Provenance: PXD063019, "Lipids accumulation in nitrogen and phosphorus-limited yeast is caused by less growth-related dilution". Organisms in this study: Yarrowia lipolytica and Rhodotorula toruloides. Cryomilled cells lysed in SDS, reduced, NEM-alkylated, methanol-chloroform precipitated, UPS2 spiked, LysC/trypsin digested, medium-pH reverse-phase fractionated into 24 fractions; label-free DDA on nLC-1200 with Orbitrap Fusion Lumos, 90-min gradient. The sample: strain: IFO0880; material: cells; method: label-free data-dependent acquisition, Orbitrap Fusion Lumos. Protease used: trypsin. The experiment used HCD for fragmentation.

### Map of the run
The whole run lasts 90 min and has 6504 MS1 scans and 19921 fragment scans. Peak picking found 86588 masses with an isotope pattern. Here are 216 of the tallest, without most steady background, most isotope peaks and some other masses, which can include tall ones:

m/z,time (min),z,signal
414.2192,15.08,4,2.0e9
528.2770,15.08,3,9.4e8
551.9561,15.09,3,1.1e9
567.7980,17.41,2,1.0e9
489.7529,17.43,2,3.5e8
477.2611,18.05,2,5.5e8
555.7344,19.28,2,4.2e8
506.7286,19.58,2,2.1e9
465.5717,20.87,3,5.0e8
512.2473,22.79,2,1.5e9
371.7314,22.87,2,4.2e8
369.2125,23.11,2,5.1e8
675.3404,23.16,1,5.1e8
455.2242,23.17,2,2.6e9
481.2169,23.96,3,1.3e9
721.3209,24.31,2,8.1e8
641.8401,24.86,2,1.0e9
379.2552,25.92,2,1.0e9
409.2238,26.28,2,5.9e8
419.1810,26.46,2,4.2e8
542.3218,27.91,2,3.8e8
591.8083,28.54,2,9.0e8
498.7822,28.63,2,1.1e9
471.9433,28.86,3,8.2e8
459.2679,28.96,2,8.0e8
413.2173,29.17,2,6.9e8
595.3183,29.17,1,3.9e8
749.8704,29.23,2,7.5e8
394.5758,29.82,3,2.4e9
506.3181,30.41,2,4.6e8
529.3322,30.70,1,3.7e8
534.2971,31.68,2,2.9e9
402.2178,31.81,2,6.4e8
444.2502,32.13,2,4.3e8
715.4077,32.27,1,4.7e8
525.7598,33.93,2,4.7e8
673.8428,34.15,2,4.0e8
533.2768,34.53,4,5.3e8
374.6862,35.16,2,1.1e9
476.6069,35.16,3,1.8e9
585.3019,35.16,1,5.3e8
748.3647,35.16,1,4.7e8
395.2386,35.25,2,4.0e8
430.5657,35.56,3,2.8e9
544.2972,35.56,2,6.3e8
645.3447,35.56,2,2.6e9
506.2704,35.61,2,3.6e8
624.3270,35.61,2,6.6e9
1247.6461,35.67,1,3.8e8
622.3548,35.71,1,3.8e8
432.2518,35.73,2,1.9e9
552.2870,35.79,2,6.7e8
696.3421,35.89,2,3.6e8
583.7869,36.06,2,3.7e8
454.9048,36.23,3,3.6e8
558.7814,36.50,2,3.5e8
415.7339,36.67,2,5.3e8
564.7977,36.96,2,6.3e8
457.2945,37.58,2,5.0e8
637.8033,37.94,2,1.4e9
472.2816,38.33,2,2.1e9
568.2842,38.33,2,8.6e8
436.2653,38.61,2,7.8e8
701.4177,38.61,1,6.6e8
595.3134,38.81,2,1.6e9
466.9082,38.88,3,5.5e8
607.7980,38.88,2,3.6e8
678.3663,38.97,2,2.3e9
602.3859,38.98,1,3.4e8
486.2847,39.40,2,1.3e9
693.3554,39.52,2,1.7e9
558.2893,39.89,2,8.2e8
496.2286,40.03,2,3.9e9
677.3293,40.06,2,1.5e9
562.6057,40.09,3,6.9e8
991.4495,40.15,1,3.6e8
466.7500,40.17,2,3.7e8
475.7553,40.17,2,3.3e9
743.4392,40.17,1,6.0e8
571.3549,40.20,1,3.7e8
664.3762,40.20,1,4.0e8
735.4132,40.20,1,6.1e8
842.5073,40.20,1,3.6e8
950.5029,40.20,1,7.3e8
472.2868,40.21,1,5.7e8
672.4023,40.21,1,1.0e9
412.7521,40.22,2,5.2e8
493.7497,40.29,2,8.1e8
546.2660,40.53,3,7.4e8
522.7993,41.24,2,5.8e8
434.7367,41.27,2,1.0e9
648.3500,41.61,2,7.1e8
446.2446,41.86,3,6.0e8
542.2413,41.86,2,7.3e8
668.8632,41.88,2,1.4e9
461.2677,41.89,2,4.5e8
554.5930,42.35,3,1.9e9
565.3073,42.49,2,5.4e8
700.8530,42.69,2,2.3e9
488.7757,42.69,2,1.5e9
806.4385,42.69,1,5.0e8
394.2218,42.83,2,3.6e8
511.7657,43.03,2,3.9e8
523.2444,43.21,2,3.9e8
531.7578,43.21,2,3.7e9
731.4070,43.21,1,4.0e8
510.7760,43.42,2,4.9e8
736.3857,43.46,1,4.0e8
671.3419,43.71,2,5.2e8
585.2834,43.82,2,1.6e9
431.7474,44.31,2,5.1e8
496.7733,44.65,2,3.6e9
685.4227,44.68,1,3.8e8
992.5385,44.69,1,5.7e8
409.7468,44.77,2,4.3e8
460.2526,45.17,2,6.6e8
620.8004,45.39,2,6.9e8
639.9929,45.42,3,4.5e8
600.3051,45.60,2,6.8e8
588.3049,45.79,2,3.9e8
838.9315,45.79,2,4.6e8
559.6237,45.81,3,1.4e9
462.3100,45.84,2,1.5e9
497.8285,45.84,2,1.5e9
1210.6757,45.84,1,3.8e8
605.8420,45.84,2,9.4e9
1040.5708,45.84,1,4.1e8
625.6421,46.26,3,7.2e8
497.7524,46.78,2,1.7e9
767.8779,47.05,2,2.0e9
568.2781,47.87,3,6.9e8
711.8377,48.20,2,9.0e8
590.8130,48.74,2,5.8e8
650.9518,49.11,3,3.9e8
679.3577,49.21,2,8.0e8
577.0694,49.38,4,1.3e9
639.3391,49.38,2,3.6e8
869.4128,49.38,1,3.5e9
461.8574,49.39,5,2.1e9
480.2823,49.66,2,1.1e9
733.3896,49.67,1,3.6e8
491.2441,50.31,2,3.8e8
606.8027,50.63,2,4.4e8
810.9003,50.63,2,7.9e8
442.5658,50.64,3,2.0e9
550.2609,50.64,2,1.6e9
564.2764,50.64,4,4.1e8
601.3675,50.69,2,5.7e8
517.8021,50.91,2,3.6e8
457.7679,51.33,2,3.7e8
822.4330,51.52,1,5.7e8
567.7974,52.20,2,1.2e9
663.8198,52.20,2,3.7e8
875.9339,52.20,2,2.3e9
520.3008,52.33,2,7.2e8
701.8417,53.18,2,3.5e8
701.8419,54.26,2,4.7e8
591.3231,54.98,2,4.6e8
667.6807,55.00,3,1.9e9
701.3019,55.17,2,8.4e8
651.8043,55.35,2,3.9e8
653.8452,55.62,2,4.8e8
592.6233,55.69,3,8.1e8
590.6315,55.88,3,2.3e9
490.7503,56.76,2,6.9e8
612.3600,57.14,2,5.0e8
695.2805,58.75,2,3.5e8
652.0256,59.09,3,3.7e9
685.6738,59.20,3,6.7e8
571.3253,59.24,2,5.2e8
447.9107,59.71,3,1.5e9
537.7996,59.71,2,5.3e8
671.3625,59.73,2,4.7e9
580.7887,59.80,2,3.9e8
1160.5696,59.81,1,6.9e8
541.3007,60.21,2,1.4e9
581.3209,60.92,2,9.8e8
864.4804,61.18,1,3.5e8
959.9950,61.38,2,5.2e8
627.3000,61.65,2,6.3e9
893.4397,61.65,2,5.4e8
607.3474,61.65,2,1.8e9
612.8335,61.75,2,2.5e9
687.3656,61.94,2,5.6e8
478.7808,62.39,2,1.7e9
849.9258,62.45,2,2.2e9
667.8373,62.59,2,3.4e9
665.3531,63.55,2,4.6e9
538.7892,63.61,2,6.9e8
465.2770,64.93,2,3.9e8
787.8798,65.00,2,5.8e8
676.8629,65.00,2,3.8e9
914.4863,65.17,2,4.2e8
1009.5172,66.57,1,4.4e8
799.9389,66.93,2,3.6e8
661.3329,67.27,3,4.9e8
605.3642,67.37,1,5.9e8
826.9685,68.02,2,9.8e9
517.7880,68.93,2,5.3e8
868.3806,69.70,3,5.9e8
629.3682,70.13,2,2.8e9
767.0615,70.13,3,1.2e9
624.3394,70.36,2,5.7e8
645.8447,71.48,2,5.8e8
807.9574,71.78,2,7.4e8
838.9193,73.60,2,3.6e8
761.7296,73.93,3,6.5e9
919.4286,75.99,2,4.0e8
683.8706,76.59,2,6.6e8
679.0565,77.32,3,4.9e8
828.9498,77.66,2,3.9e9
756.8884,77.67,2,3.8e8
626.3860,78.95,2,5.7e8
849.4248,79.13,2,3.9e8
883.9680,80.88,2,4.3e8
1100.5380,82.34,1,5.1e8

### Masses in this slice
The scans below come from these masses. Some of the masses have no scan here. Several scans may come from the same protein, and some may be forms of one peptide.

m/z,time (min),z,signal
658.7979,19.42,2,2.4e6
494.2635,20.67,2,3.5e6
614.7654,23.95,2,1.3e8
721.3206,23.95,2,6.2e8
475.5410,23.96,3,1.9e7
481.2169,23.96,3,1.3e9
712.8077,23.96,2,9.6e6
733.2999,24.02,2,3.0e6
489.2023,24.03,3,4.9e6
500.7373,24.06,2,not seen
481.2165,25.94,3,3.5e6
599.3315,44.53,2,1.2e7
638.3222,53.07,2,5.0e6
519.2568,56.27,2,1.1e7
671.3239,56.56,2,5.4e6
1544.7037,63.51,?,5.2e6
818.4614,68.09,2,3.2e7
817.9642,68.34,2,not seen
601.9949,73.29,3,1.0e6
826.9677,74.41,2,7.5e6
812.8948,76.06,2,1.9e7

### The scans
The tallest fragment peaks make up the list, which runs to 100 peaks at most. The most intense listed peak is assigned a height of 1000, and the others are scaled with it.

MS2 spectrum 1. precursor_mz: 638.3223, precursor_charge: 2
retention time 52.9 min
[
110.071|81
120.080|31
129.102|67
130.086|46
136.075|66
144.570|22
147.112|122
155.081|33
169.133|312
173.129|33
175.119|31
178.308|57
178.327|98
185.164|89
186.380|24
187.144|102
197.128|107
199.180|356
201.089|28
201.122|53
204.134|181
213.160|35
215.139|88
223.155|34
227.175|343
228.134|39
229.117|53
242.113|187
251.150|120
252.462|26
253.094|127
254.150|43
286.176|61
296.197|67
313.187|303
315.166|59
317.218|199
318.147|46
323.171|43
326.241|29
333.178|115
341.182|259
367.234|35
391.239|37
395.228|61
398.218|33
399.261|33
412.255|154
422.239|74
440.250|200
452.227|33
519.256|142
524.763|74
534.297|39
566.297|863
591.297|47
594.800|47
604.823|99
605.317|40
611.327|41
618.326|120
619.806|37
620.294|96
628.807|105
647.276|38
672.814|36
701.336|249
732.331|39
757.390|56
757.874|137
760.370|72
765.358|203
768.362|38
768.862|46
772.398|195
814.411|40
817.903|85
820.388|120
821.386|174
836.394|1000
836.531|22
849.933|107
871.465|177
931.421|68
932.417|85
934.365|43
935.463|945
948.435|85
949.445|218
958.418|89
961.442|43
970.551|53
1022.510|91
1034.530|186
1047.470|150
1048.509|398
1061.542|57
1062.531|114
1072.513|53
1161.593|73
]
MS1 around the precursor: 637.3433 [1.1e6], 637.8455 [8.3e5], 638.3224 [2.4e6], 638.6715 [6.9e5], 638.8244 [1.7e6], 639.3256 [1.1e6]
Interpretation: SGPVVAM[Oxidation]VWEGK, probability 0.99
Peak assignments: 147.11 = y1; 204.13 = y2; 333.18 = y3; 519.26 = y4; 618.33 = y5; 765.36 = y6; 836.39 = y7; 935.46 = y8; 1034.53 = y9; 566.30 = y10^2+; 242.11 = b3; 341.18 = b4; 440.25 = b5; 757.39 = b8; 1072.51 = b10; 129.10 = y1-H2O; 130.09 = y1-NH3; 315.17 = y3-H2O; 772.40 = y7-CH4SO; 871.47 = y8-CH4SO; 534.30 = y10-CH4SO^2+; 323.17 = b4-H2O; 422.24 = b5-H2O; 313.19 = a4; 412.26 = a5; 155.08 = GP internal; 169.13 = PV-CO internal; 197.13 = PV internal; 254.15 = GPV internal; 296.20 = PVV internal; 318.15 = VAM[Oxidation] internal; 367.23 = PVVA internal

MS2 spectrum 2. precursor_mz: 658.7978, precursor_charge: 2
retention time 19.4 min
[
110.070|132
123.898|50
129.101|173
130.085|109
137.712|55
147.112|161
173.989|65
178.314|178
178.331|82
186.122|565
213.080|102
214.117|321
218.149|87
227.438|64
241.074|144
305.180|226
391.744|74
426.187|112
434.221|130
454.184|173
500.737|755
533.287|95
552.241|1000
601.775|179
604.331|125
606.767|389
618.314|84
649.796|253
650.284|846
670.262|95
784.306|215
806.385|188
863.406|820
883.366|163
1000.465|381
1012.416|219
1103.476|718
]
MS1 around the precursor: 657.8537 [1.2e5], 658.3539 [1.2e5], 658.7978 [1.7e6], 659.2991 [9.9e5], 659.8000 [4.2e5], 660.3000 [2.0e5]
Interpretation: NVCHGSDAVESAK, probability 0.99
Peak assignments: 147.11 = y1; 218.15 = y2; 305.18 = y3; 434.22 = y4; 533.29 = y5; 604.33 = y6; 806.39 = y8; 863.41 = y9; 1000.47 = y10; 500.74 = y10^2+; 1103.48 = y11; 552.24 = y11^2+; 601.78 = y12^2+; 214.12 = b2; 454.18 = b4; 784.31 = b8; 883.37 = b9; 1012.42 = b10; 129.10 = y1-H2O; 130.09 = y1-NH3; 186.12 = a2; 426.19 = a4; 649.80 = parent-H2O^2+; 650.28 = parent-NH3^2+; 213.08 = CH-CO internal; 241.07 = CH internal; 110.07 = imm. H

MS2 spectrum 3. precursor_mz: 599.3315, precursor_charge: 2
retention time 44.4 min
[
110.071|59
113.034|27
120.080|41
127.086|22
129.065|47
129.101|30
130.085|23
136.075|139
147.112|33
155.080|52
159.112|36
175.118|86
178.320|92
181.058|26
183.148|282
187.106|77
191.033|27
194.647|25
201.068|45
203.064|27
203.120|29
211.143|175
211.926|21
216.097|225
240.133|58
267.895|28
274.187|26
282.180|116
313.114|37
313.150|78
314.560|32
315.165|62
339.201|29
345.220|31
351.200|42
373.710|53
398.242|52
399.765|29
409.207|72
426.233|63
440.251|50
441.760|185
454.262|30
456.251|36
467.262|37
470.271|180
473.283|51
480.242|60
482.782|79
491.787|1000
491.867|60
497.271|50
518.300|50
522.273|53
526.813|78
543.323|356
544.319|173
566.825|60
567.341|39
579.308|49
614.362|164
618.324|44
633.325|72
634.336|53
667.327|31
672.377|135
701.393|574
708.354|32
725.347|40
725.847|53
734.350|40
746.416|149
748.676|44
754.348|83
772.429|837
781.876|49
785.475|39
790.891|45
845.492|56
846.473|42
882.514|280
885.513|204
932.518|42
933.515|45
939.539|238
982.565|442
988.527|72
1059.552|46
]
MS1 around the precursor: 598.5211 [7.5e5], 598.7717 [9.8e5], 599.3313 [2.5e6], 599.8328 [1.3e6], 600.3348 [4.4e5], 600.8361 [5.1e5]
Interpretation: TNPLASAPGTIR, probability 0.99
Peak assignments: 175.12 = y1; 543.32 = y5; 614.36 = y6; 701.39 = y7; 351.20 = y7^2+; 772.43 = y8; 885.51 = y9; 982.57 = y10; 491.79 = y10^2+; 216.10 = b2; 313.15 = b3; 426.23 = b4; 497.27 = b5; 482.78 = y10-H2O^2+; 409.21 = b4-NH3; 480.24 = b5-NH3; 398.24 = a4; 127.09 = PG-CO internal; 155.08 = PG internal; 183.15 = PL-CO internal; 211.14 = PL internal; 282.18 = PLA internal; 440.25 = PLASA internal

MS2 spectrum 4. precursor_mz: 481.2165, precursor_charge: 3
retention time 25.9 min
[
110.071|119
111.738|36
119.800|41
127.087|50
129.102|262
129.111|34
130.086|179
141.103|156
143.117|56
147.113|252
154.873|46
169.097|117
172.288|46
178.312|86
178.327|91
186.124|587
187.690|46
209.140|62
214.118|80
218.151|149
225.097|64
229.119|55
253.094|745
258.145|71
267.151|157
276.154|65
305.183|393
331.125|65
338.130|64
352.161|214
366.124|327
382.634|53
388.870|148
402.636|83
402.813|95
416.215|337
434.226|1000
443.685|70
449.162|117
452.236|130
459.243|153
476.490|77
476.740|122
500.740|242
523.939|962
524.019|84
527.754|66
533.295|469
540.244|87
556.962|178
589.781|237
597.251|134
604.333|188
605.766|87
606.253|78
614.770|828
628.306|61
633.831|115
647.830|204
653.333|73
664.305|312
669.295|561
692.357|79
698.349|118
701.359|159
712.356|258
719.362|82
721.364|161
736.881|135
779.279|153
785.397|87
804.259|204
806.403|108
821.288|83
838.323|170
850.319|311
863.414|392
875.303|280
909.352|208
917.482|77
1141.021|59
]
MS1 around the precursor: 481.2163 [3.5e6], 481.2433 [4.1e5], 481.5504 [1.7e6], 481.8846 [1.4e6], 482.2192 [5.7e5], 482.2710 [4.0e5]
Relative to scan 2, the neutral mass is about 125.05 Da heavier. Shared peaks include that scan's y1, y2, y3, y4, y5, y6, y9 and y10^2+. Shifted by that mass, divided by the ion's charge: that scan's b8 to 909.35, y11^2+ to 614.77, y12^2+ to 664.31.
Interpretation: NVC[Nethylmaleimide]HGSDAVESAK, probability 0.99
Peak assignments: 147.11 = y1; 218.15 = y2; 305.18 = y3; 434.23 = y4; 533.30 = y5; 267.15 = y5^2+; 604.33 = y6; 719.36 = y7; 863.41 = y9; 500.74 = y10^2+; 614.77 = y11^2+; 664.31 = y12^2+; 214.12 = b2; 838.32 = b7; 909.35 = b8; 129.10 = y1-H2O; 130.09 = y1-NH3; 416.22 = y4-H2O; 258.15 = y5-H2O^2+; 605.77 = y11-H2O^2+; 606.25 = y11-NH3^2+; 821.29 = b7-NH3; 186.12 = a2; 229.12 = VE internal; 331.13 = GSDA internal; 338.13 = C[Nethylmaleimide]H-CO internal; 366.12 = C[Nethylmaleimide]H internal; 110.07 = imm. H

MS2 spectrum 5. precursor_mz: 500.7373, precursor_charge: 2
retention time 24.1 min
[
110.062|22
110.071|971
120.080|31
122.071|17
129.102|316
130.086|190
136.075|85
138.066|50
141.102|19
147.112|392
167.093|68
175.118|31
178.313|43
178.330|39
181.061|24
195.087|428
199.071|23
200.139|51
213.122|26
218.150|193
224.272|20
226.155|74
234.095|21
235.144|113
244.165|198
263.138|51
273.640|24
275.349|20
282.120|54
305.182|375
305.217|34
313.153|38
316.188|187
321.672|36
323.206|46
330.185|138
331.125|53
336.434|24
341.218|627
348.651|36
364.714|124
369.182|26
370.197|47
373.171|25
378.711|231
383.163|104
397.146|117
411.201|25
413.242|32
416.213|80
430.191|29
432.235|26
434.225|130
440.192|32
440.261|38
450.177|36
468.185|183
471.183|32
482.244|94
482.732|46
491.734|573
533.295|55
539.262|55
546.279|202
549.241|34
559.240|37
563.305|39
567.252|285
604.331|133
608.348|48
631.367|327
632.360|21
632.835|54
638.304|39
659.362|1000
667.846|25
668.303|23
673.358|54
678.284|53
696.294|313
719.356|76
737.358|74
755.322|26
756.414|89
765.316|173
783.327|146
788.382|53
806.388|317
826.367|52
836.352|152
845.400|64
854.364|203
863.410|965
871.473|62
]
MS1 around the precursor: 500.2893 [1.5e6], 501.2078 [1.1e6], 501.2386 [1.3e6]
Relative to scan 2, the neutral mass is about 316.12 Da lighter. Recurring here: scan 2's y1, y2, y3, y4, y5, y6, y8 and y9. Shifted by that mass: scan 2's b8 to 468.19 (b5 here), b9 to 567.25 (b6 here), b10 to 696.29 (b7 here).
Interpretation: HGSDAVESAK, probability 0.99
Peak assignments: 147.11 = y1; 218.15 = y2; 305.18 = y3; 434.23 = y4; 533.30 = y5; 604.33 = y6; 719.36 = y7; 806.39 = y8; 863.41 = y9; 195.09 = b2; 282.12 = b3; 397.15 = b4; 468.19 = b5; 567.25 = b6; 696.29 = b7; 348.65 = b7^2+; 783.33 = b8; 854.36 = b9; 129.10 = y1-H2O; 130.09 = y1-NH3; 200.14 = y2-H2O; 416.21 = y4-H2O; 788.38 = y8-H2O; 845.40 = y9-H2O; 450.18 = b5-H2O; 549.24 = b6-H2O; 678.28 = b7-H2O; 765.32 = b8-H2O; 383.16 = b8-H2O^2+; 836.35 = b9-H2O; 167.09 = a2; 440.19 = a5; 668.30 = a7; 826.37 = a9; 491.73 = parent-H2O^2+; 331.13 = GSDA internal; 373.17 = SDAV internal; 110.07 = imm. H

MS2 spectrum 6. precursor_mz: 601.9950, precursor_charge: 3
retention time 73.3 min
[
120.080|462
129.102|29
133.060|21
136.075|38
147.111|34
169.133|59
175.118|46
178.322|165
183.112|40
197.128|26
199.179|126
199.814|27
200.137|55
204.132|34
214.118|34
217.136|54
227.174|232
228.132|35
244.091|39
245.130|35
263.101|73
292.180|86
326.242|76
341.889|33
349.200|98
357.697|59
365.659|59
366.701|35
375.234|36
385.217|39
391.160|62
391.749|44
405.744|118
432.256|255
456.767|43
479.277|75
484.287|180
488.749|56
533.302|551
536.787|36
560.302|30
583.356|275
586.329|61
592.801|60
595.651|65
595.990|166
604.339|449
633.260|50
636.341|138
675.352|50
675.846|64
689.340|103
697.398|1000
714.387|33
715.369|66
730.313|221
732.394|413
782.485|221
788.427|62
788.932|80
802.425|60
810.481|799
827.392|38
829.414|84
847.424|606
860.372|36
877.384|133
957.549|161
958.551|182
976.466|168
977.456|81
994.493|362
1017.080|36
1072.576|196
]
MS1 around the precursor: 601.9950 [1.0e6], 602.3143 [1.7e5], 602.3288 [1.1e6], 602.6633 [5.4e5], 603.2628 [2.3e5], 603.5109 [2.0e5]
Interpretation: RVEVVNIFDQATGSLR, probability 0.99
Peak assignments: 175.12 = y1; 375.23 = y3; 432.26 = y4; 533.30 = y5; 604.34 = y6; 732.39 = y7; 366.70 = y7^2+; 847.42 = y8; 994.49 = y9; 385.22 = b3; 484.29 = b4; 583.36 = b5; 292.18 = b5^2+; 697.40 = b6; 349.20 = b6^2+; 810.48 = b7; 405.74 = b7^2+; 957.55 = b8; 479.28 = b8^2+; 1072.58 = b9; 536.79 = b9^2+; 636.34 = b11^2+; 715.37 = b13^2+; 586.33 = y6-H2O; 714.39 = y7-H2O; 357.70 = y7-H2O^2+; 829.41 = y8-H2O; 488.75 = y9-H2O^2+; 120.08 = b2-NH3^2+; 782.49 = a7; 595.99 = parent-H2O^3+; 200.14 = NI-CO internal; 214.12 = VN internal; 228.13 = NI internal; 244.09 = DQ internal; 263.10 = FD internal; 391.16 = FDQ internal; 958.55 = b8 iso1

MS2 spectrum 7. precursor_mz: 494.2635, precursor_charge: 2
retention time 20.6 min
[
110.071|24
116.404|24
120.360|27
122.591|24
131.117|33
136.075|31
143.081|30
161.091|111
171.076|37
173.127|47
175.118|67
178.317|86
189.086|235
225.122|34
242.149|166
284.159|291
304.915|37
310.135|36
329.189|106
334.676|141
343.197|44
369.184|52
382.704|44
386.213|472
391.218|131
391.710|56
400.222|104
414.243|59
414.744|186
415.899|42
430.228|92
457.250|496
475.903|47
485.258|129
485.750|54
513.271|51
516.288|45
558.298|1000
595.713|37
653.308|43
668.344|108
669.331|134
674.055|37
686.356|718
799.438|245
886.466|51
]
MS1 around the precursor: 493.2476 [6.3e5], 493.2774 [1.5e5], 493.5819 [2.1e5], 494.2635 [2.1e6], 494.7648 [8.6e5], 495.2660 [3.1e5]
Interpretation: TSLQTAGPGR, probability 0.99
Peak assignments: 175.12 = y1; 329.19 = y3; 386.21 = y4; 457.25 = y5; 558.30 = y6; 686.36 = y7; 799.44 = y8; 400.22 = y8^2+; 886.47 = y9; 189.09 = b2; 430.23 = b4; 369.18 = y4-NH3; 668.34 = y7-H2O; 669.33 = y7-NH3; 334.68 = y7-H2O^2+; 391.22 = y8-H2O^2+; 391.71 = y8-NH3^2+; 171.08 = b2-H2O; 284.16 = b3-H2O; 161.09 = a2; 485.26 = parent-H2O^2+; 485.75 = parent-NH3^2+; 242.15 = LQ internal; 343.20 = LQT internal

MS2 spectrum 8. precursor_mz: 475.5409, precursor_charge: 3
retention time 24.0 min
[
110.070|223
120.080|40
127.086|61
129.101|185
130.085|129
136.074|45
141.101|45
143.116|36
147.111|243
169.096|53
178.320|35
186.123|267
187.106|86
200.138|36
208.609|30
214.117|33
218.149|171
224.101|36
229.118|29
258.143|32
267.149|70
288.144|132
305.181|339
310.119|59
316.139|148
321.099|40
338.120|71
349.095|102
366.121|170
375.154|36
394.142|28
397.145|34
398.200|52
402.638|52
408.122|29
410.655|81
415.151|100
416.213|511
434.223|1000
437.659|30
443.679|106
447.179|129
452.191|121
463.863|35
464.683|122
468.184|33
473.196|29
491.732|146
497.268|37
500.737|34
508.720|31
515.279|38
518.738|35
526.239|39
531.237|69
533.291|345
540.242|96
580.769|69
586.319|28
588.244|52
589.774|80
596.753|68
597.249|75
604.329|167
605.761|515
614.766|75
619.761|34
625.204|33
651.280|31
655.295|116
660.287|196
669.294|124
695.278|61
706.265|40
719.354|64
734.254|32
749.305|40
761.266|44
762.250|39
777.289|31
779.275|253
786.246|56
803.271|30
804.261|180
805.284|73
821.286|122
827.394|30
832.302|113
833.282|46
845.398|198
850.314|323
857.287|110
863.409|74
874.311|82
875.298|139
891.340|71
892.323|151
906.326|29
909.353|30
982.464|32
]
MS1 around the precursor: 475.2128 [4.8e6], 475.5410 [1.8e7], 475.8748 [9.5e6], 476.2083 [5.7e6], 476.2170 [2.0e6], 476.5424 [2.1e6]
Against scan 4, the neutral mass is about 17.03 Da lighter. Recurring here: that scan's y4, y5, y5^2+, y6, y7, y9, y10^2+ and y11^2+. Shifted by that mass: scan 4's b7 to 821.29, b8 to 892.32.
Interpretation: N[Ammonia-loss]VC[Nethylmaleimide]HGSDAVESAK, probability 0.75
Peak assignments: 147.11 = y1; 218.15 = y2; 305.18 = y3; 434.22 = y4; 533.29 = y5; 267.15 = y5^2+; 604.33 = y6; 719.35 = y7; 863.41 = y9; 500.74 = y10^2+; 614.77 = y11^2+; 310.12 = b5^2+; 706.27 = b6; 821.29 = b7; 892.32 = b8; 129.10 = y1-H2O; 130.09 = y1-NH3; 200.14 = y2-H2O; 416.21 = y4-H2O; 208.61 = y4-H2O^2+; 515.28 = y5-H2O; 258.14 = y5-H2O^2+; 586.32 = y6-H2O; 845.40 = y9-H2O; 982.46 = y10-H2O; 491.73 = y10-H2O^2+; 605.76 = y11-H2O^2+; 655.30 = y12-H2O^2+; 408.12 = b3-NH3; 803.27 = b7-H2O; 804.26 = b7-NH3; 874.31 = b8-H2O; 875.30 = b8-NH3; 437.66 = b8-H2O^2+; 169.10 = a2; 229.12 = VE internal; 366.12 = C[Nethylmaleimide]H internal; 397.15 = HGSD internal; 110.07 = imm. H

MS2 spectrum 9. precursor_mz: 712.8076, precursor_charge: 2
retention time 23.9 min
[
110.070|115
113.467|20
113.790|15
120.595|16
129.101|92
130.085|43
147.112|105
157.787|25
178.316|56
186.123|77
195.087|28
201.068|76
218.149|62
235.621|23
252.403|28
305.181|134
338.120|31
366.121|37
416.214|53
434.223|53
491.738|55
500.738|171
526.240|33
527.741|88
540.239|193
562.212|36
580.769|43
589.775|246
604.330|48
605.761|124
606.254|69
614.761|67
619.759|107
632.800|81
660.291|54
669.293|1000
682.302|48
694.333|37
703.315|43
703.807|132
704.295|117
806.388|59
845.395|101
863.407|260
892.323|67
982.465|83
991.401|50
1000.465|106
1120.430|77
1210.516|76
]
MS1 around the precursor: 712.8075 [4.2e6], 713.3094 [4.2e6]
Against scan 4, the neutral mass is about 17.03 Da lighter. Shared peaks include that scan's y1, y2, y3, y4, y6, y9, y10^2+ and y11^2+. Shifted by that mass: that scan's b8 to 892.32.
Interpretation: N[Ammonia-loss]VC[Nethylmaleimide]HGSDAVESAK, probability 0.75
Peak assignments: 147.11 = y1; 218.15 = y2; 305.18 = y3; 434.22 = y4; 604.33 = y6; 806.39 = y8; 863.41 = y9; 1000.47 = y10; 500.74 = y10^2+; 614.76 = y11^2+; 562.21 = b4; 892.32 = b8; 991.40 = b9; 1120.43 = b10; 129.10 = y1-H2O; 130.09 = y1-NH3; 416.21 = y4-H2O; 845.40 = y9-H2O; 982.47 = y10-H2O; 491.74 = y10-H2O^2+; 1210.52 = y11-H2O; 605.76 = y11-H2O^2+; 606.25 = y11-NH3^2+; 703.81 = parent-H2O^2+; 704.30 = parent-NH3^2+; 195.09 = HG internal; 366.12 = C[Nethylmaleimide]H internal; 110.07 = imm. H

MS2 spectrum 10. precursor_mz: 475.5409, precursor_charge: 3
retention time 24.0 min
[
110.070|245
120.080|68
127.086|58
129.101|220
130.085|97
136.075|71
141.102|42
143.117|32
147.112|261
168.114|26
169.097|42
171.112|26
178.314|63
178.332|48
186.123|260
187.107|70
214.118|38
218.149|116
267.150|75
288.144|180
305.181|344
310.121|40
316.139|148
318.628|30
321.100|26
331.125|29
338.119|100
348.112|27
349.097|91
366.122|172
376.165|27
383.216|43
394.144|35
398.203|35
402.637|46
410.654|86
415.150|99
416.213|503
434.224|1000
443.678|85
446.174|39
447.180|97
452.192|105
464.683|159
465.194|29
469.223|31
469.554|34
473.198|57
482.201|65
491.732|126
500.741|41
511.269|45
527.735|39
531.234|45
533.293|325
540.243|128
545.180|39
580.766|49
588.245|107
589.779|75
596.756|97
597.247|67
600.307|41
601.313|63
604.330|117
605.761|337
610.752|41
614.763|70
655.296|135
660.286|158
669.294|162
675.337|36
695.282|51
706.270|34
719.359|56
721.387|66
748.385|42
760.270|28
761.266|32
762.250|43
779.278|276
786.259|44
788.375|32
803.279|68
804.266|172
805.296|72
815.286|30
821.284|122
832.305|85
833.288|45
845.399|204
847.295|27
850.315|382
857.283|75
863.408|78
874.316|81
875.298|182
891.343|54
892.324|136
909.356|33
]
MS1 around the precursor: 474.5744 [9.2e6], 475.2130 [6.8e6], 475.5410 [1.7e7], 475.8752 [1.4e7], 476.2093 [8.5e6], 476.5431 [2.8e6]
Against scan 4, this peptide measures about 17.03 Da lighter. The peaks in common include that scan's y4, y5, y5^2+, y6, y7, y9, y10^2+ and y11^2+. Shifted by that mass: that scan's b7 to 821.28, b8 to 892.32.
Interpretation: N[Ammonia-loss]VC[Nethylmaleimide]HGSDAVESAK, probability 0.75
Peak assignments: 147.11 = y1; 218.15 = y2; 305.18 = y3; 434.22 = y4; 533.29 = y5; 267.15 = y5^2+; 604.33 = y6; 719.36 = y7; 863.41 = y9; 500.74 = y10^2+; 614.76 = y11^2+; 310.12 = b5^2+; 706.27 = b6; 821.28 = b7; 892.32 = b8; 129.10 = y1-H2O; 130.09 = y1-NH3; 416.21 = y4-H2O; 788.38 = y8-H2O; 845.40 = y9-H2O; 491.73 = y10-H2O^2+; 605.76 = y11-H2O^2+; 655.30 = y12-H2O^2+; 545.18 = b4-NH3; 803.28 = b7-H2O; 804.27 = b7-NH3; 402.64 = b7-NH3^2+; 874.32 = b8-H2O; 875.30 = b8-NH3; 169.10 = a2; 143.12 = AV-CO internal; 171.11 = AV internal; 331.13 = GSDA internal; 366.12 = C[Nethylmaleimide]H internal; 465.19 = VC[Nethylmaleimide]H internal; 110.07 = imm. H

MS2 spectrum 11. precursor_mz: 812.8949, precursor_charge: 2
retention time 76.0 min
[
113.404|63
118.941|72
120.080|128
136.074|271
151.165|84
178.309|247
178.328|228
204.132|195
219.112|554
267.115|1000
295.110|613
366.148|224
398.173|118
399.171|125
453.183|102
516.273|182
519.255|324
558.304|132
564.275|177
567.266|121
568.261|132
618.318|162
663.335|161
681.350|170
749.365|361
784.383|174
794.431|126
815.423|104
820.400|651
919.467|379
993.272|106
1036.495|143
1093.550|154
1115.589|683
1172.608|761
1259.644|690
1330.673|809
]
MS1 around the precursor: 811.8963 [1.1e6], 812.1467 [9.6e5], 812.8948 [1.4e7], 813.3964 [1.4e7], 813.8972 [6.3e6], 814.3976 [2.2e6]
Relative to scan 1, this peptide measures about 349.15 Da heavier. The peaks in common include scan 1's y2, y4 and y5.
Interpretation: YMASGPVVAMVWEGK, probability 0.99
Peak assignments: 204.13 = y2; 519.26 = y4; 618.32 = y5; 749.37 = y6; 820.40 = y7; 919.47 = y8; 1115.59 = y10; 558.30 = y10^2+; 1172.61 = y11; 1259.64 = y12; 1330.67 = y13; 295.11 = b2; 366.15 = b3; 453.18 = b4; 267.12 = a2; 136.07 = imm. Y

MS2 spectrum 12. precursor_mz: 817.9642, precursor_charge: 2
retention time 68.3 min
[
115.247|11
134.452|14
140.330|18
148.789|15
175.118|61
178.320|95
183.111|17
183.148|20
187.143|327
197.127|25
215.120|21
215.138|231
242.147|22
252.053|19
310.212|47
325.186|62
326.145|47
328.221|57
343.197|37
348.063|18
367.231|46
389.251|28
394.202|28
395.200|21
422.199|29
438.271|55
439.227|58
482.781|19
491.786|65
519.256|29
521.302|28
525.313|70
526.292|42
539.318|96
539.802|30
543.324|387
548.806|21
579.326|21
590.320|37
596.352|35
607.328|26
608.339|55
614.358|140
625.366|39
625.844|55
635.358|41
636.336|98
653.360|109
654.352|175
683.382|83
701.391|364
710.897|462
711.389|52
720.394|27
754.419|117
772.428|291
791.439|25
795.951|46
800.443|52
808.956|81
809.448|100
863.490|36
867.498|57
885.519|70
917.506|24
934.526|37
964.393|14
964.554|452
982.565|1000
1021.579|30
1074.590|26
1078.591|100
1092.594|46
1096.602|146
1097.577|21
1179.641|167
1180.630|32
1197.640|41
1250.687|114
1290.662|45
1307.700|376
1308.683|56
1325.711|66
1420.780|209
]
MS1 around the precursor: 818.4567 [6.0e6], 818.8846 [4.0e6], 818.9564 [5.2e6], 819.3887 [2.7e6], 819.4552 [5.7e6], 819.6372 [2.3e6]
Compared with scan 3, this peptide measures about 437.27 Da heavier. The peaks in common include that scan's y1, y5, y6, y7, y8, y9, y10 and y10^2+. Moved by the same mass: scan 3's b2 to 653.36 (b7 here), b4 to 863.49 (b9 here), b5 to 934.53 (b10 here).
Interpretation: TILGAT[Dehydrated]NPLASAPGTIR, probability 0.85
Peak assignments: 175.12 = y1; 389.25 = y3; 543.32 = y5; 614.36 = y6; 701.39 = y7; 772.43 = y8; 885.52 = y9; 982.57 = y10; 491.79 = y10^2+; 1096.60 = y11; 548.81 = y11^2+; 1179.64 = y12; 590.32 = y12^2+; 1250.69 = y13; 625.84 = y13^2+; 1307.70 = y14; 654.35 = y14^2+; 1420.78 = y15; 710.90 = y15^2+; 215.14 = b2; 328.22 = b3; 539.32 = b6; 653.36 = b7; 863.49 = b9; 934.53 = b10; 1021.58 = b11; 1092.59 = b12; 525.31 = y5-H2O; 526.29 = y5-NH3; 596.35 = y6-H2O; 683.38 = y7-H2O; 754.42 = y8-H2O; 867.50 = y9-H2O; 964.55 = y10-H2O; 482.78 = y10-H2O^2+; 1078.59 = y11-H2O; 539.80 = y11-H2O^2+; 1290.66 = y14-NH3; 197.13 = b2-H2O; 310.21 = b3-H2O; 367.23 = b4-H2O; 438.27 = b5-H2O; 521.30 = b6-H2O; 635.36 = b7-H2O; 636.34 = b7-NH3; 917.51 = b10-NH3; 1074.59 = b12-H2O; 187.14 = a2; 625.37 = a7; 808.96 = parent-H2O^2+; 809.45 = parent-NH3^2+; 242.15 = LGA internal; 325.19 = NPL internal; 326.15 = GAT[Dehydrated]N internal; 343.20 = LASA internal

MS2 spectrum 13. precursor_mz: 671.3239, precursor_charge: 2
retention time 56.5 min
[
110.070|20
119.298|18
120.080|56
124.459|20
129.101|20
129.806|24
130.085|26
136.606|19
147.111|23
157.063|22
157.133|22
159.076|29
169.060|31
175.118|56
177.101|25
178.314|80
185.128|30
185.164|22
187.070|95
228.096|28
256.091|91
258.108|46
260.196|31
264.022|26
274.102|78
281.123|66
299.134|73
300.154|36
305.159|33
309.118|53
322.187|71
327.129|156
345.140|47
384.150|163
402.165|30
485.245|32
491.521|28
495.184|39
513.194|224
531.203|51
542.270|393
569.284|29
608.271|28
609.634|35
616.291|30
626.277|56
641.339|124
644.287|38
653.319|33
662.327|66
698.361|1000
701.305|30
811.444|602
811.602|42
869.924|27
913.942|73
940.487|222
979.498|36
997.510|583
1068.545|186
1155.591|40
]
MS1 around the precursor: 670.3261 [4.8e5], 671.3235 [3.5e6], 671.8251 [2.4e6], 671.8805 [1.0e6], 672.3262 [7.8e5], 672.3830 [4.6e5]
Interpretation: EGSAGEIGVGYFR, probability 0.99
Peak assignments: 175.12 = y1; 322.19 = y2; 485.25 = y3; 542.27 = y4; 641.34 = y5; 698.36 = y6; 811.44 = y7; 940.49 = y8; 997.51 = y9; 1068.55 = y10; 187.07 = b2; 274.10 = b3; 345.14 = b4; 402.17 = b5; 531.20 = b6; 644.29 = b7; 701.31 = b8; 305.16 = y2-NH3; 979.50 = y9-H2O; 569.28 = y11-H2O^2+; 169.06 = b2-H2O; 256.09 = b3-H2O; 327.13 = b4-H2O; 384.15 = b5-H2O; 513.19 = b6-H2O; 626.28 = b7-H2O; 159.08 = a2; 616.29 = a7; 258.11 = AGE internal; 300.15 = GEI internal; 120.08 = imm. F

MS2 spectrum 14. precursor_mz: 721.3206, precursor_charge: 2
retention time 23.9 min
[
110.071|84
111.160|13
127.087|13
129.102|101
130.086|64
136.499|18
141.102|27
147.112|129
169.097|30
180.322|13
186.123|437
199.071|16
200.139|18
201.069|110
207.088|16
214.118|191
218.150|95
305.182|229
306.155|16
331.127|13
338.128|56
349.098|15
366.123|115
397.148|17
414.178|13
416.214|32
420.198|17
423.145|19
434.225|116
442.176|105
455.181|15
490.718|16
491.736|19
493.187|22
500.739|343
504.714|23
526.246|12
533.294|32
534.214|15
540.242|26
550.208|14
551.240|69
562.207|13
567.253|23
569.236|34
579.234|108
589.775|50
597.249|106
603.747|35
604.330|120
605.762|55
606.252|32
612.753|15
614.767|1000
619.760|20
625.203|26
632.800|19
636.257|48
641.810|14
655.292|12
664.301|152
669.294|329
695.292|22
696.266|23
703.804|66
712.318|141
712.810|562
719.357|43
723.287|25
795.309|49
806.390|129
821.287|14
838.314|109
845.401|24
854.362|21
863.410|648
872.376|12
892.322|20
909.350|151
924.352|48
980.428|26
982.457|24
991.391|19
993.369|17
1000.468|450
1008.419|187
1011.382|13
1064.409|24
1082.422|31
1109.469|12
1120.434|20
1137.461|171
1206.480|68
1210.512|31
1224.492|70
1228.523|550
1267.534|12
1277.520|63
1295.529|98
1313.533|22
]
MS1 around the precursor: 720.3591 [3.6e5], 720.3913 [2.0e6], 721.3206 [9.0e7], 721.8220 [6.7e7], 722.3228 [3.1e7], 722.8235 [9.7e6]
Same neutral mass as scan 4, at another charge, but 2 min earlier. Shared peaks include that scan's y4, y5, y6, y7, y9, y10^2+, y11^2+ and y12^2+.
Interpretation: NVC[Nethylmaleimide]HGSDAVESAK, probability 0.99
Peak assignments: 147.11 = y1; 218.15 = y2; 305.18 = y3; 434.23 = y4; 533.29 = y5; 604.33 = y6; 719.36 = y7; 806.39 = y8; 863.41 = y9; 1000.47 = y10; 500.74 = y10^2+; 1228.52 = y11; 614.77 = y11^2+; 664.30 = y12^2+; 214.12 = b2; 442.18 = b3; 579.23 = b4; 636.26 = b5; 723.29 = b6; 838.31 = b7; 909.35 = b8; 455.18 = b8^2+; 1008.42 = b9; 504.71 = b9^2+; 1137.46 = b10; 569.24 = b10^2+; 1224.49 = b11; 612.75 = b11^2+; 1295.53 = b12; 129.10 = y1-H2O; 130.09 = y1-NH3; 200.14 = y2-H2O; 416.21 = y4-H2O; 845.40 = y9-H2O; 982.46 = y10-H2O; 491.74 = y10-H2O^2+; 1210.51 = y11-H2O; 605.76 = y11-H2O^2+; 606.25 = y11-NH3^2+; 655.29 = y12-H2O^2+; 562.21 = b4-NH3; 821.29 = b7-NH3; 892.32 = b8-NH3; 991.39 = b9-NH3; 1120.43 = b10-NH3; 1206.48 = b11-H2O; 603.75 = b11-H2O^2+; 1277.52 = b12-H2O; 186.12 = a2; 414.18 = a3; 551.24 = a4; 695.29 = a6; 980.43 = a9; 1109.47 = a10; 1267.53 = a12; 712.32 = parent-H2O^2+; 712.81 = parent-NH3^2+; 331.13 = GSDA internal; 338.13 = C[Nethylmaleimide]H-CO internal; 366.12 = C[Nethylmaleimide]H internal; 397.15 = HGSD internal; 423.15 = C[Nethylmaleimide]HG internal; 110.07 = imm. H

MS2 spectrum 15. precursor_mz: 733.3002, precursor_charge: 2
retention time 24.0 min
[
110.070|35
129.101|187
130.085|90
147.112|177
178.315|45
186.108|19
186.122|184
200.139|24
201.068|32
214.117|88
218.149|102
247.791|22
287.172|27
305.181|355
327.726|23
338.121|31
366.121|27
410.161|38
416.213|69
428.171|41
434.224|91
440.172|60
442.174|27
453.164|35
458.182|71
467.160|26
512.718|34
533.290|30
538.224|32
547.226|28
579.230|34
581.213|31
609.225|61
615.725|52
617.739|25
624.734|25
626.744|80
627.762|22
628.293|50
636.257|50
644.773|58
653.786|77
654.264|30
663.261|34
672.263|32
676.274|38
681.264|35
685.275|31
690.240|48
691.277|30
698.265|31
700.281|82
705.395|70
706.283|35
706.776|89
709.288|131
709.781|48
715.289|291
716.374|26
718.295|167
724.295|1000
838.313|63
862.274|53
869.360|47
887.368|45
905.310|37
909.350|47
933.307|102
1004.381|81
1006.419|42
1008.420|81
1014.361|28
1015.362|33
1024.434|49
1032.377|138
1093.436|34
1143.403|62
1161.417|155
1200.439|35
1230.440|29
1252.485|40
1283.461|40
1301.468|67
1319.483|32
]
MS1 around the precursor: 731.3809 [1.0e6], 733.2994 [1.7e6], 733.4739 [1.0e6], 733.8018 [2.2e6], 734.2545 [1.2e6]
Compared with scan 4, the neutral mass is about 23.96 Da heavier. Recurring here: that scan's b2, y1, y2, y3, y4 and y5. Moved by the same mass, divided by the ion's charge: that scan's b7 to 862.27, b8 to 933.31, y9 to 887.37, y10^2+ to 512.72, y11^2+ to 626.74.
Interpretation: NVC[Nethylmaleimide]HGSDAVESAK plus an aluminium ion in place of three protons (+23.958 Da), site not determined, probability 0.90
Peak assignments: 147.11 = y1; 218.15 = y2; 305.18 = y3; 434.22 = y4; 533.29 = y5; 887.37 = y9; 1024.43 = y10; 512.72 = y10^2+; 1252.49 = y11; 626.74 = y11^2+; 676.27 = y12^2+; 214.12 = b2; 442.17 = b3; 579.23 = b4; 636.26 = b5; 862.27 = b7; 933.31 = b8; 467.16 = b8^2+; 1032.38 = b9; 1161.42 = b10; 581.21 = b10^2+; 624.73 = b11^2+; 1319.48 = b12; 129.10 = y1-H2O; 130.09 = y1-NH3; 200.14 = y2-H2O; 287.17 = y3-H2O; 416.21 = y4-H2O; 869.36 = y9-H2O; 1006.42 = y10-H2O; 617.74 = y11-H2O^2+; 1014.36 = b9-H2O; 1015.36 = b9-NH3; 1143.40 = b10-H2O; 1230.44 = b11-H2O; 615.73 = b11-H2O^2+; 1301.47 = b12-H2O; 186.12 = a2; 905.31 = a8; 1004.38 = a9; 724.30 = parent-H2O^2+; 366.12 = C[Nethylmaleimide]H internal; 110.07 = imm. H

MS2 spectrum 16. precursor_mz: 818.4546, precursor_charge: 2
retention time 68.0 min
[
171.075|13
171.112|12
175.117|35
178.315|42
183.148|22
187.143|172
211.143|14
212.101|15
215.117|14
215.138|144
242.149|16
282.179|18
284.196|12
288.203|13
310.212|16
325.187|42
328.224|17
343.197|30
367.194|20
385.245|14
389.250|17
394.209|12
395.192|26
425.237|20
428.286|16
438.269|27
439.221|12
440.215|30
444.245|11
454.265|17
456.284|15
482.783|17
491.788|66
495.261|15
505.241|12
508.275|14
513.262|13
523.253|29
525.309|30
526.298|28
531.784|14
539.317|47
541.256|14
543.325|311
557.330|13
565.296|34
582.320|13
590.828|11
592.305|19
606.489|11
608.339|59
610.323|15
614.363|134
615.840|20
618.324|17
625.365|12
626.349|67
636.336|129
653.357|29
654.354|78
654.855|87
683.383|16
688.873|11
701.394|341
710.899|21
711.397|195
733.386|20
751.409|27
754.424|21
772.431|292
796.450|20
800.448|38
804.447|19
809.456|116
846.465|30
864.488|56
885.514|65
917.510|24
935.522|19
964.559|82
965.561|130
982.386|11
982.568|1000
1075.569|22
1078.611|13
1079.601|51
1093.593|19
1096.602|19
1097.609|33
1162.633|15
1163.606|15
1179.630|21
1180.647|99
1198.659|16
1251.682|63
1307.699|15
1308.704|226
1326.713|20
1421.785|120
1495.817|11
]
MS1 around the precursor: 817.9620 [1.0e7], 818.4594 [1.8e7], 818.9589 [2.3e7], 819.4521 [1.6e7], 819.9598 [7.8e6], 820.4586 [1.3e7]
Compared with scan 12, the neutral mass is about 0.98 Da heavier. Shared peaks include that scan's y3, y5, y6, y7, y8, y9, y10 and y10^2+. Moved by the same mass: scan 12's b7 to 654.35, b9 to 864.49, b10 to 935.52, b12 to 1093.59, y12 to 1180.65.
Interpretation: TILGATN[Ammonia-loss]PLASAPGTIR, probability 0.75
Peak assignments: 175.12 = y1; 288.20 = y2; 389.25 = y3; 543.33 = y5; 614.36 = y6; 701.39 = y7; 772.43 = y8; 885.51 = y9; 982.57 = y10; 491.79 = y10^2+; 1079.60 = y11; 1180.65 = y12; 590.83 = y12^2+; 1251.68 = y13; 626.35 = y13^2+; 1308.70 = y14; 654.86 = y14^2+; 1421.79 = y15; 711.40 = y15^2+; 215.14 = b2; 328.22 = b3; 385.25 = b4; 456.28 = b5; 557.33 = b6; 654.35 = b7; 751.41 = b8; 864.49 = b9; 935.52 = b10; 1093.59 = b12; 525.31 = y5-H2O; 526.30 = y5-NH3; 683.38 = y7-H2O; 754.42 = y8-H2O; 964.56 = y10-H2O; 482.78 = y10-H2O^2+; 531.78 = y11-NH3^2+; 1162.63 = y12-H2O; 1163.61 = y12-NH3; 310.21 = b3-H2O; 438.27 = b5-H2O; 539.32 = b6-H2O; 636.34 = b7-H2O; 733.39 = b8-H2O; 846.47 = b9-H2O; 917.51 = b10-H2O; 1075.57 = b12-H2O; 187.14 = a2; 428.29 = a5; 809.46 = parent-H2O^2+; 171.11 = LG internal; 183.15 = PL-CO internal; 211.14 = PL internal; 242.15 = LGA internal; 284.20 = ILG internal; 343.20 = LGAT internal

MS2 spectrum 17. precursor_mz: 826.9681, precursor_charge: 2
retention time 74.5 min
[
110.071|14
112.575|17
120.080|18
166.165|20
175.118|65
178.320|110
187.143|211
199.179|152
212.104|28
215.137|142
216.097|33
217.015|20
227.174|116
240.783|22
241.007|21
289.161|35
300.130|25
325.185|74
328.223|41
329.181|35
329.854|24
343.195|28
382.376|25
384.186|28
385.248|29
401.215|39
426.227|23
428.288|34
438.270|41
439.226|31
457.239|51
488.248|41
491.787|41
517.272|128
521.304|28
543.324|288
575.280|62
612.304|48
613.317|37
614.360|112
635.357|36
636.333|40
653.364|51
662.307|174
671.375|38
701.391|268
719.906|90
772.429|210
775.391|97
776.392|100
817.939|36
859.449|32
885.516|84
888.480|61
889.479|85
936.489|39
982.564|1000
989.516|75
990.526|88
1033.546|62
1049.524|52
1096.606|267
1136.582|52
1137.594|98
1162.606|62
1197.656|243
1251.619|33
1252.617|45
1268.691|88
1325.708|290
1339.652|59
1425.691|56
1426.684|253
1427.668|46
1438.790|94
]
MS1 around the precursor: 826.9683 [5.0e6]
Relative to scan 12, this peptide measures about 18.01 Da heavier. Shared peaks include that scan's y5, y6, y7, y8, y9, y10, y10^2+ and y11. Shifted by that mass: scan 12's b7 to 671.38, y12 to 1197.66, y13 to 1268.69, y14 to 1325.71, y15 to 1438.79.
Interpretation: TILGATNPLASAPGTIR, probability 0.99
Peak assignments: 175.12 = y1; 543.32 = y5; 614.36 = y6; 701.39 = y7; 772.43 = y8; 885.52 = y9; 982.56 = y10; 491.79 = y10^2+; 1096.61 = y11; 1197.66 = y12; 1268.69 = y13; 1325.71 = y14; 1438.79 = y15; 719.91 = y15^2+; 215.14 = b2; 328.22 = b3; 385.25 = b4; 671.38 = b7; 438.27 = b5-H2O; 653.36 = b7-H2O; 187.14 = a2; 199.18 = IL-CO internal; 212.10 = NP internal; 216.10 = TN internal; 227.17 = IL internal; 325.19 = NPL internal; 343.20 = LGAT internal; 384.19 = ATNP internal

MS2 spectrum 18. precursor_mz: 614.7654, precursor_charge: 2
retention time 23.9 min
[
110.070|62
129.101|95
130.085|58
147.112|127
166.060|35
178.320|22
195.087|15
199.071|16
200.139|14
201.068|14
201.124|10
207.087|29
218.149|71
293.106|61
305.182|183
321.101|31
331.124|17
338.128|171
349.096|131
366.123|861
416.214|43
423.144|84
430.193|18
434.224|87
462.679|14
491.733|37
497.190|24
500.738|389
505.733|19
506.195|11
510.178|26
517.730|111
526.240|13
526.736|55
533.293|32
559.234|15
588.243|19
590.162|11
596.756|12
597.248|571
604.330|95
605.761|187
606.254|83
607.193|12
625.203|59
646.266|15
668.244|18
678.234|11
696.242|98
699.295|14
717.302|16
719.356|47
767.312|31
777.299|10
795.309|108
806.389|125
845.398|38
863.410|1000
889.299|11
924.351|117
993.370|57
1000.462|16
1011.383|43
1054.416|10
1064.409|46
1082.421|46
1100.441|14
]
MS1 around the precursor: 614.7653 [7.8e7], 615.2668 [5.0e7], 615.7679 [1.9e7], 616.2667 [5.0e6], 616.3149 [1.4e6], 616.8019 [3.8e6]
Relative to scan 2, this peptide measures about 88.06 Da lighter. The peaks in common include that scan's y3, y4, y5, y6, y8, y9, y10 and y10^2+. Shifted by that mass: that scan's b4 to 366.12 (b2 here), b8 to 696.24 (b6 here), b9 to 795.31 (b7 here), b10 to 924.35 (b8 here).
Interpretation: C[Nethylmaleimide]HGSDAVESAK, probability 0.99
Peak assignments: 147.11 = y1; 218.15 = y2; 305.18 = y3; 434.22 = y4; 533.29 = y5; 604.33 = y6; 719.36 = y7; 806.39 = y8; 863.41 = y9; 1000.46 = y10; 500.74 = y10^2+; 366.12 = b2; 423.14 = b3; 510.18 = b4; 625.20 = b5; 696.24 = b6; 795.31 = b7; 924.35 = b8; 462.68 = b8^2+; 1011.38 = b9; 506.20 = b9^2+; 1082.42 = b10; 129.10 = y1-H2O; 130.09 = y1-NH3; 200.14 = y2-H2O; 201.12 = y2-NH3; 416.21 = y4-H2O; 845.40 = y9-H2O; 491.73 = y10-H2O^2+; 607.19 = b5-H2O; 678.23 = b6-H2O; 777.30 = b7-H2O; 993.37 = b9-H2O; 497.19 = b9-H2O^2+; 1064.41 = b10-H2O; 201.07 = a1; 338.13 = a2; 668.24 = a6; 767.31 = a7; 605.76 = parent-H2O^2+; 606.25 = parent-NH3^2+; 195.09 = HG internal; 331.12 = GSDA internal; 110.07 = imm. H

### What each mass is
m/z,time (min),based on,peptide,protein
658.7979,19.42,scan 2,NVCHGSDAVESAK,Nucleoside diphosphate kinase (A0A0K3CM94)
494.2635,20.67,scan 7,TSLQTAGPGR,BY PROTMAP: gi|342318991|gb|EGU10943.1| Splicing factor u2af-associated protein 2 [Rhodotorula glutinis ATCC 204091] (A0A0K3CP36)
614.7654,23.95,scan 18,C[Nethylmaleimide]HGSDAVESAK,Nucleoside diphosphate kinase (A0A0K3CM94)
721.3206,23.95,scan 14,NVC[Nethylmaleimide]HGSDAVESAK,Nucleoside diphosphate kinase (A0A0K3CM94)
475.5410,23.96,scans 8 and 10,N[Ammonia-loss]VC[Nethylmaleimide]HGSDAVESAK (uncertain),"Nucleoside diphosphate kinase (A0A0K3CM94), if the peptide is right"
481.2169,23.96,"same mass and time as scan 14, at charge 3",NVC[Nethylmaleimide]HGSDAVESAK,Nucleoside diphosphate kinase (A0A0K3CM94)
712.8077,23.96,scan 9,N[Ammonia-loss]VC[Nethylmaleimide]HGSDAVESAK (uncertain),"Nucleoside diphosphate kinase (A0A0K3CM94), if the peptide is right"
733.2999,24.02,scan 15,"NVC[Nethylmaleimide]HGSDAVESAK plus an aluminium ion in place of three protons (+23.958 Da), site not determined",Nucleoside diphosphate kinase (A0A0K3CM94)
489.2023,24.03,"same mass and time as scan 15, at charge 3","NVC[Nethylmaleimide]HGSDAVESAK, carrying an aluminium ion in place of three protons (+23.958 Da) at an undetermined site",Nucleoside diphosphate kinase (A0A0K3CM94)
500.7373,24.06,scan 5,HGSDAVESAK,Nucleoside diphosphate kinase (A0A0K3CM94)
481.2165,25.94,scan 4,NVC[Nethylmaleimide]HGSDAVESAK,Nucleoside diphosphate kinase (A0A0K3CM94)
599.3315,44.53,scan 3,TNPLASAPGTIR,Nucleoside diphosphate kinase (A0A0K3CM94)
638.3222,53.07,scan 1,SGPVVAM[Oxidation]VWEGK,Nucleoside diphosphate kinase (A0A0K3CM94)
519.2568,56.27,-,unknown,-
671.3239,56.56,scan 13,EGSAGEIGVGYFR,BY PROTMAP: gi|342318991|gb|EGU10943.1| Splicing factor u2af-associated protein 2 [Rhodotorula glutinis ATCC 204091] (A0A0K3CP36)
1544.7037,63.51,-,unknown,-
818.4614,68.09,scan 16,TILGATN[Ammonia-loss]PLASAPGTIR (uncertain),"Nucleoside diphosphate kinase (A0A0K3CM94), if the peptide is right"
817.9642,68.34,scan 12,TILGAT[Dehydrated]NPLASAPGTIR,Nucleoside diphosphate kinase (A0A0K3CM94)
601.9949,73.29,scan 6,RVEVVNIFDQATGSLR,a variant or close relative of BY PROTMAP: gi|342318991|gb|EGU10943.1| Splicing factor u2af-associated protein 2 [Rhodotorula glutinis ATCC 204091] (A0A0K3CP36)
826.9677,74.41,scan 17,TILGATNPLASAPGTIR,Nucleoside diphosphate kinase (A0A0K3CM94)
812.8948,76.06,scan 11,YMASGPVVAMVWEGK,Nucleoside diphosphate kinase (A0A0K3CM94)

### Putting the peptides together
- Scans 1, 2, 3, 4, 5, 11, 12, 14, 15, 17 and 18: 7 peptides of Nucleoside diphosphate kinase (FGENESH: predicted gene_7.522, A0A0K3CM94). These scans cover residues 64-78, 86-102 and 112-124 of its 149 residues. Scans 8, 9, 10 and 16 may belong here too.
- Scans 6, 7 and 13: 3 peptides of BY PROTMAP: gi|342318991|gb|EGU10943.1| Splicing factor u2af-associated protein 2 [Rhodotorula glutinis ATCC 204091] (FGENESH: predicted gene_14.164, A0A0K3CP36) or of its close relatives.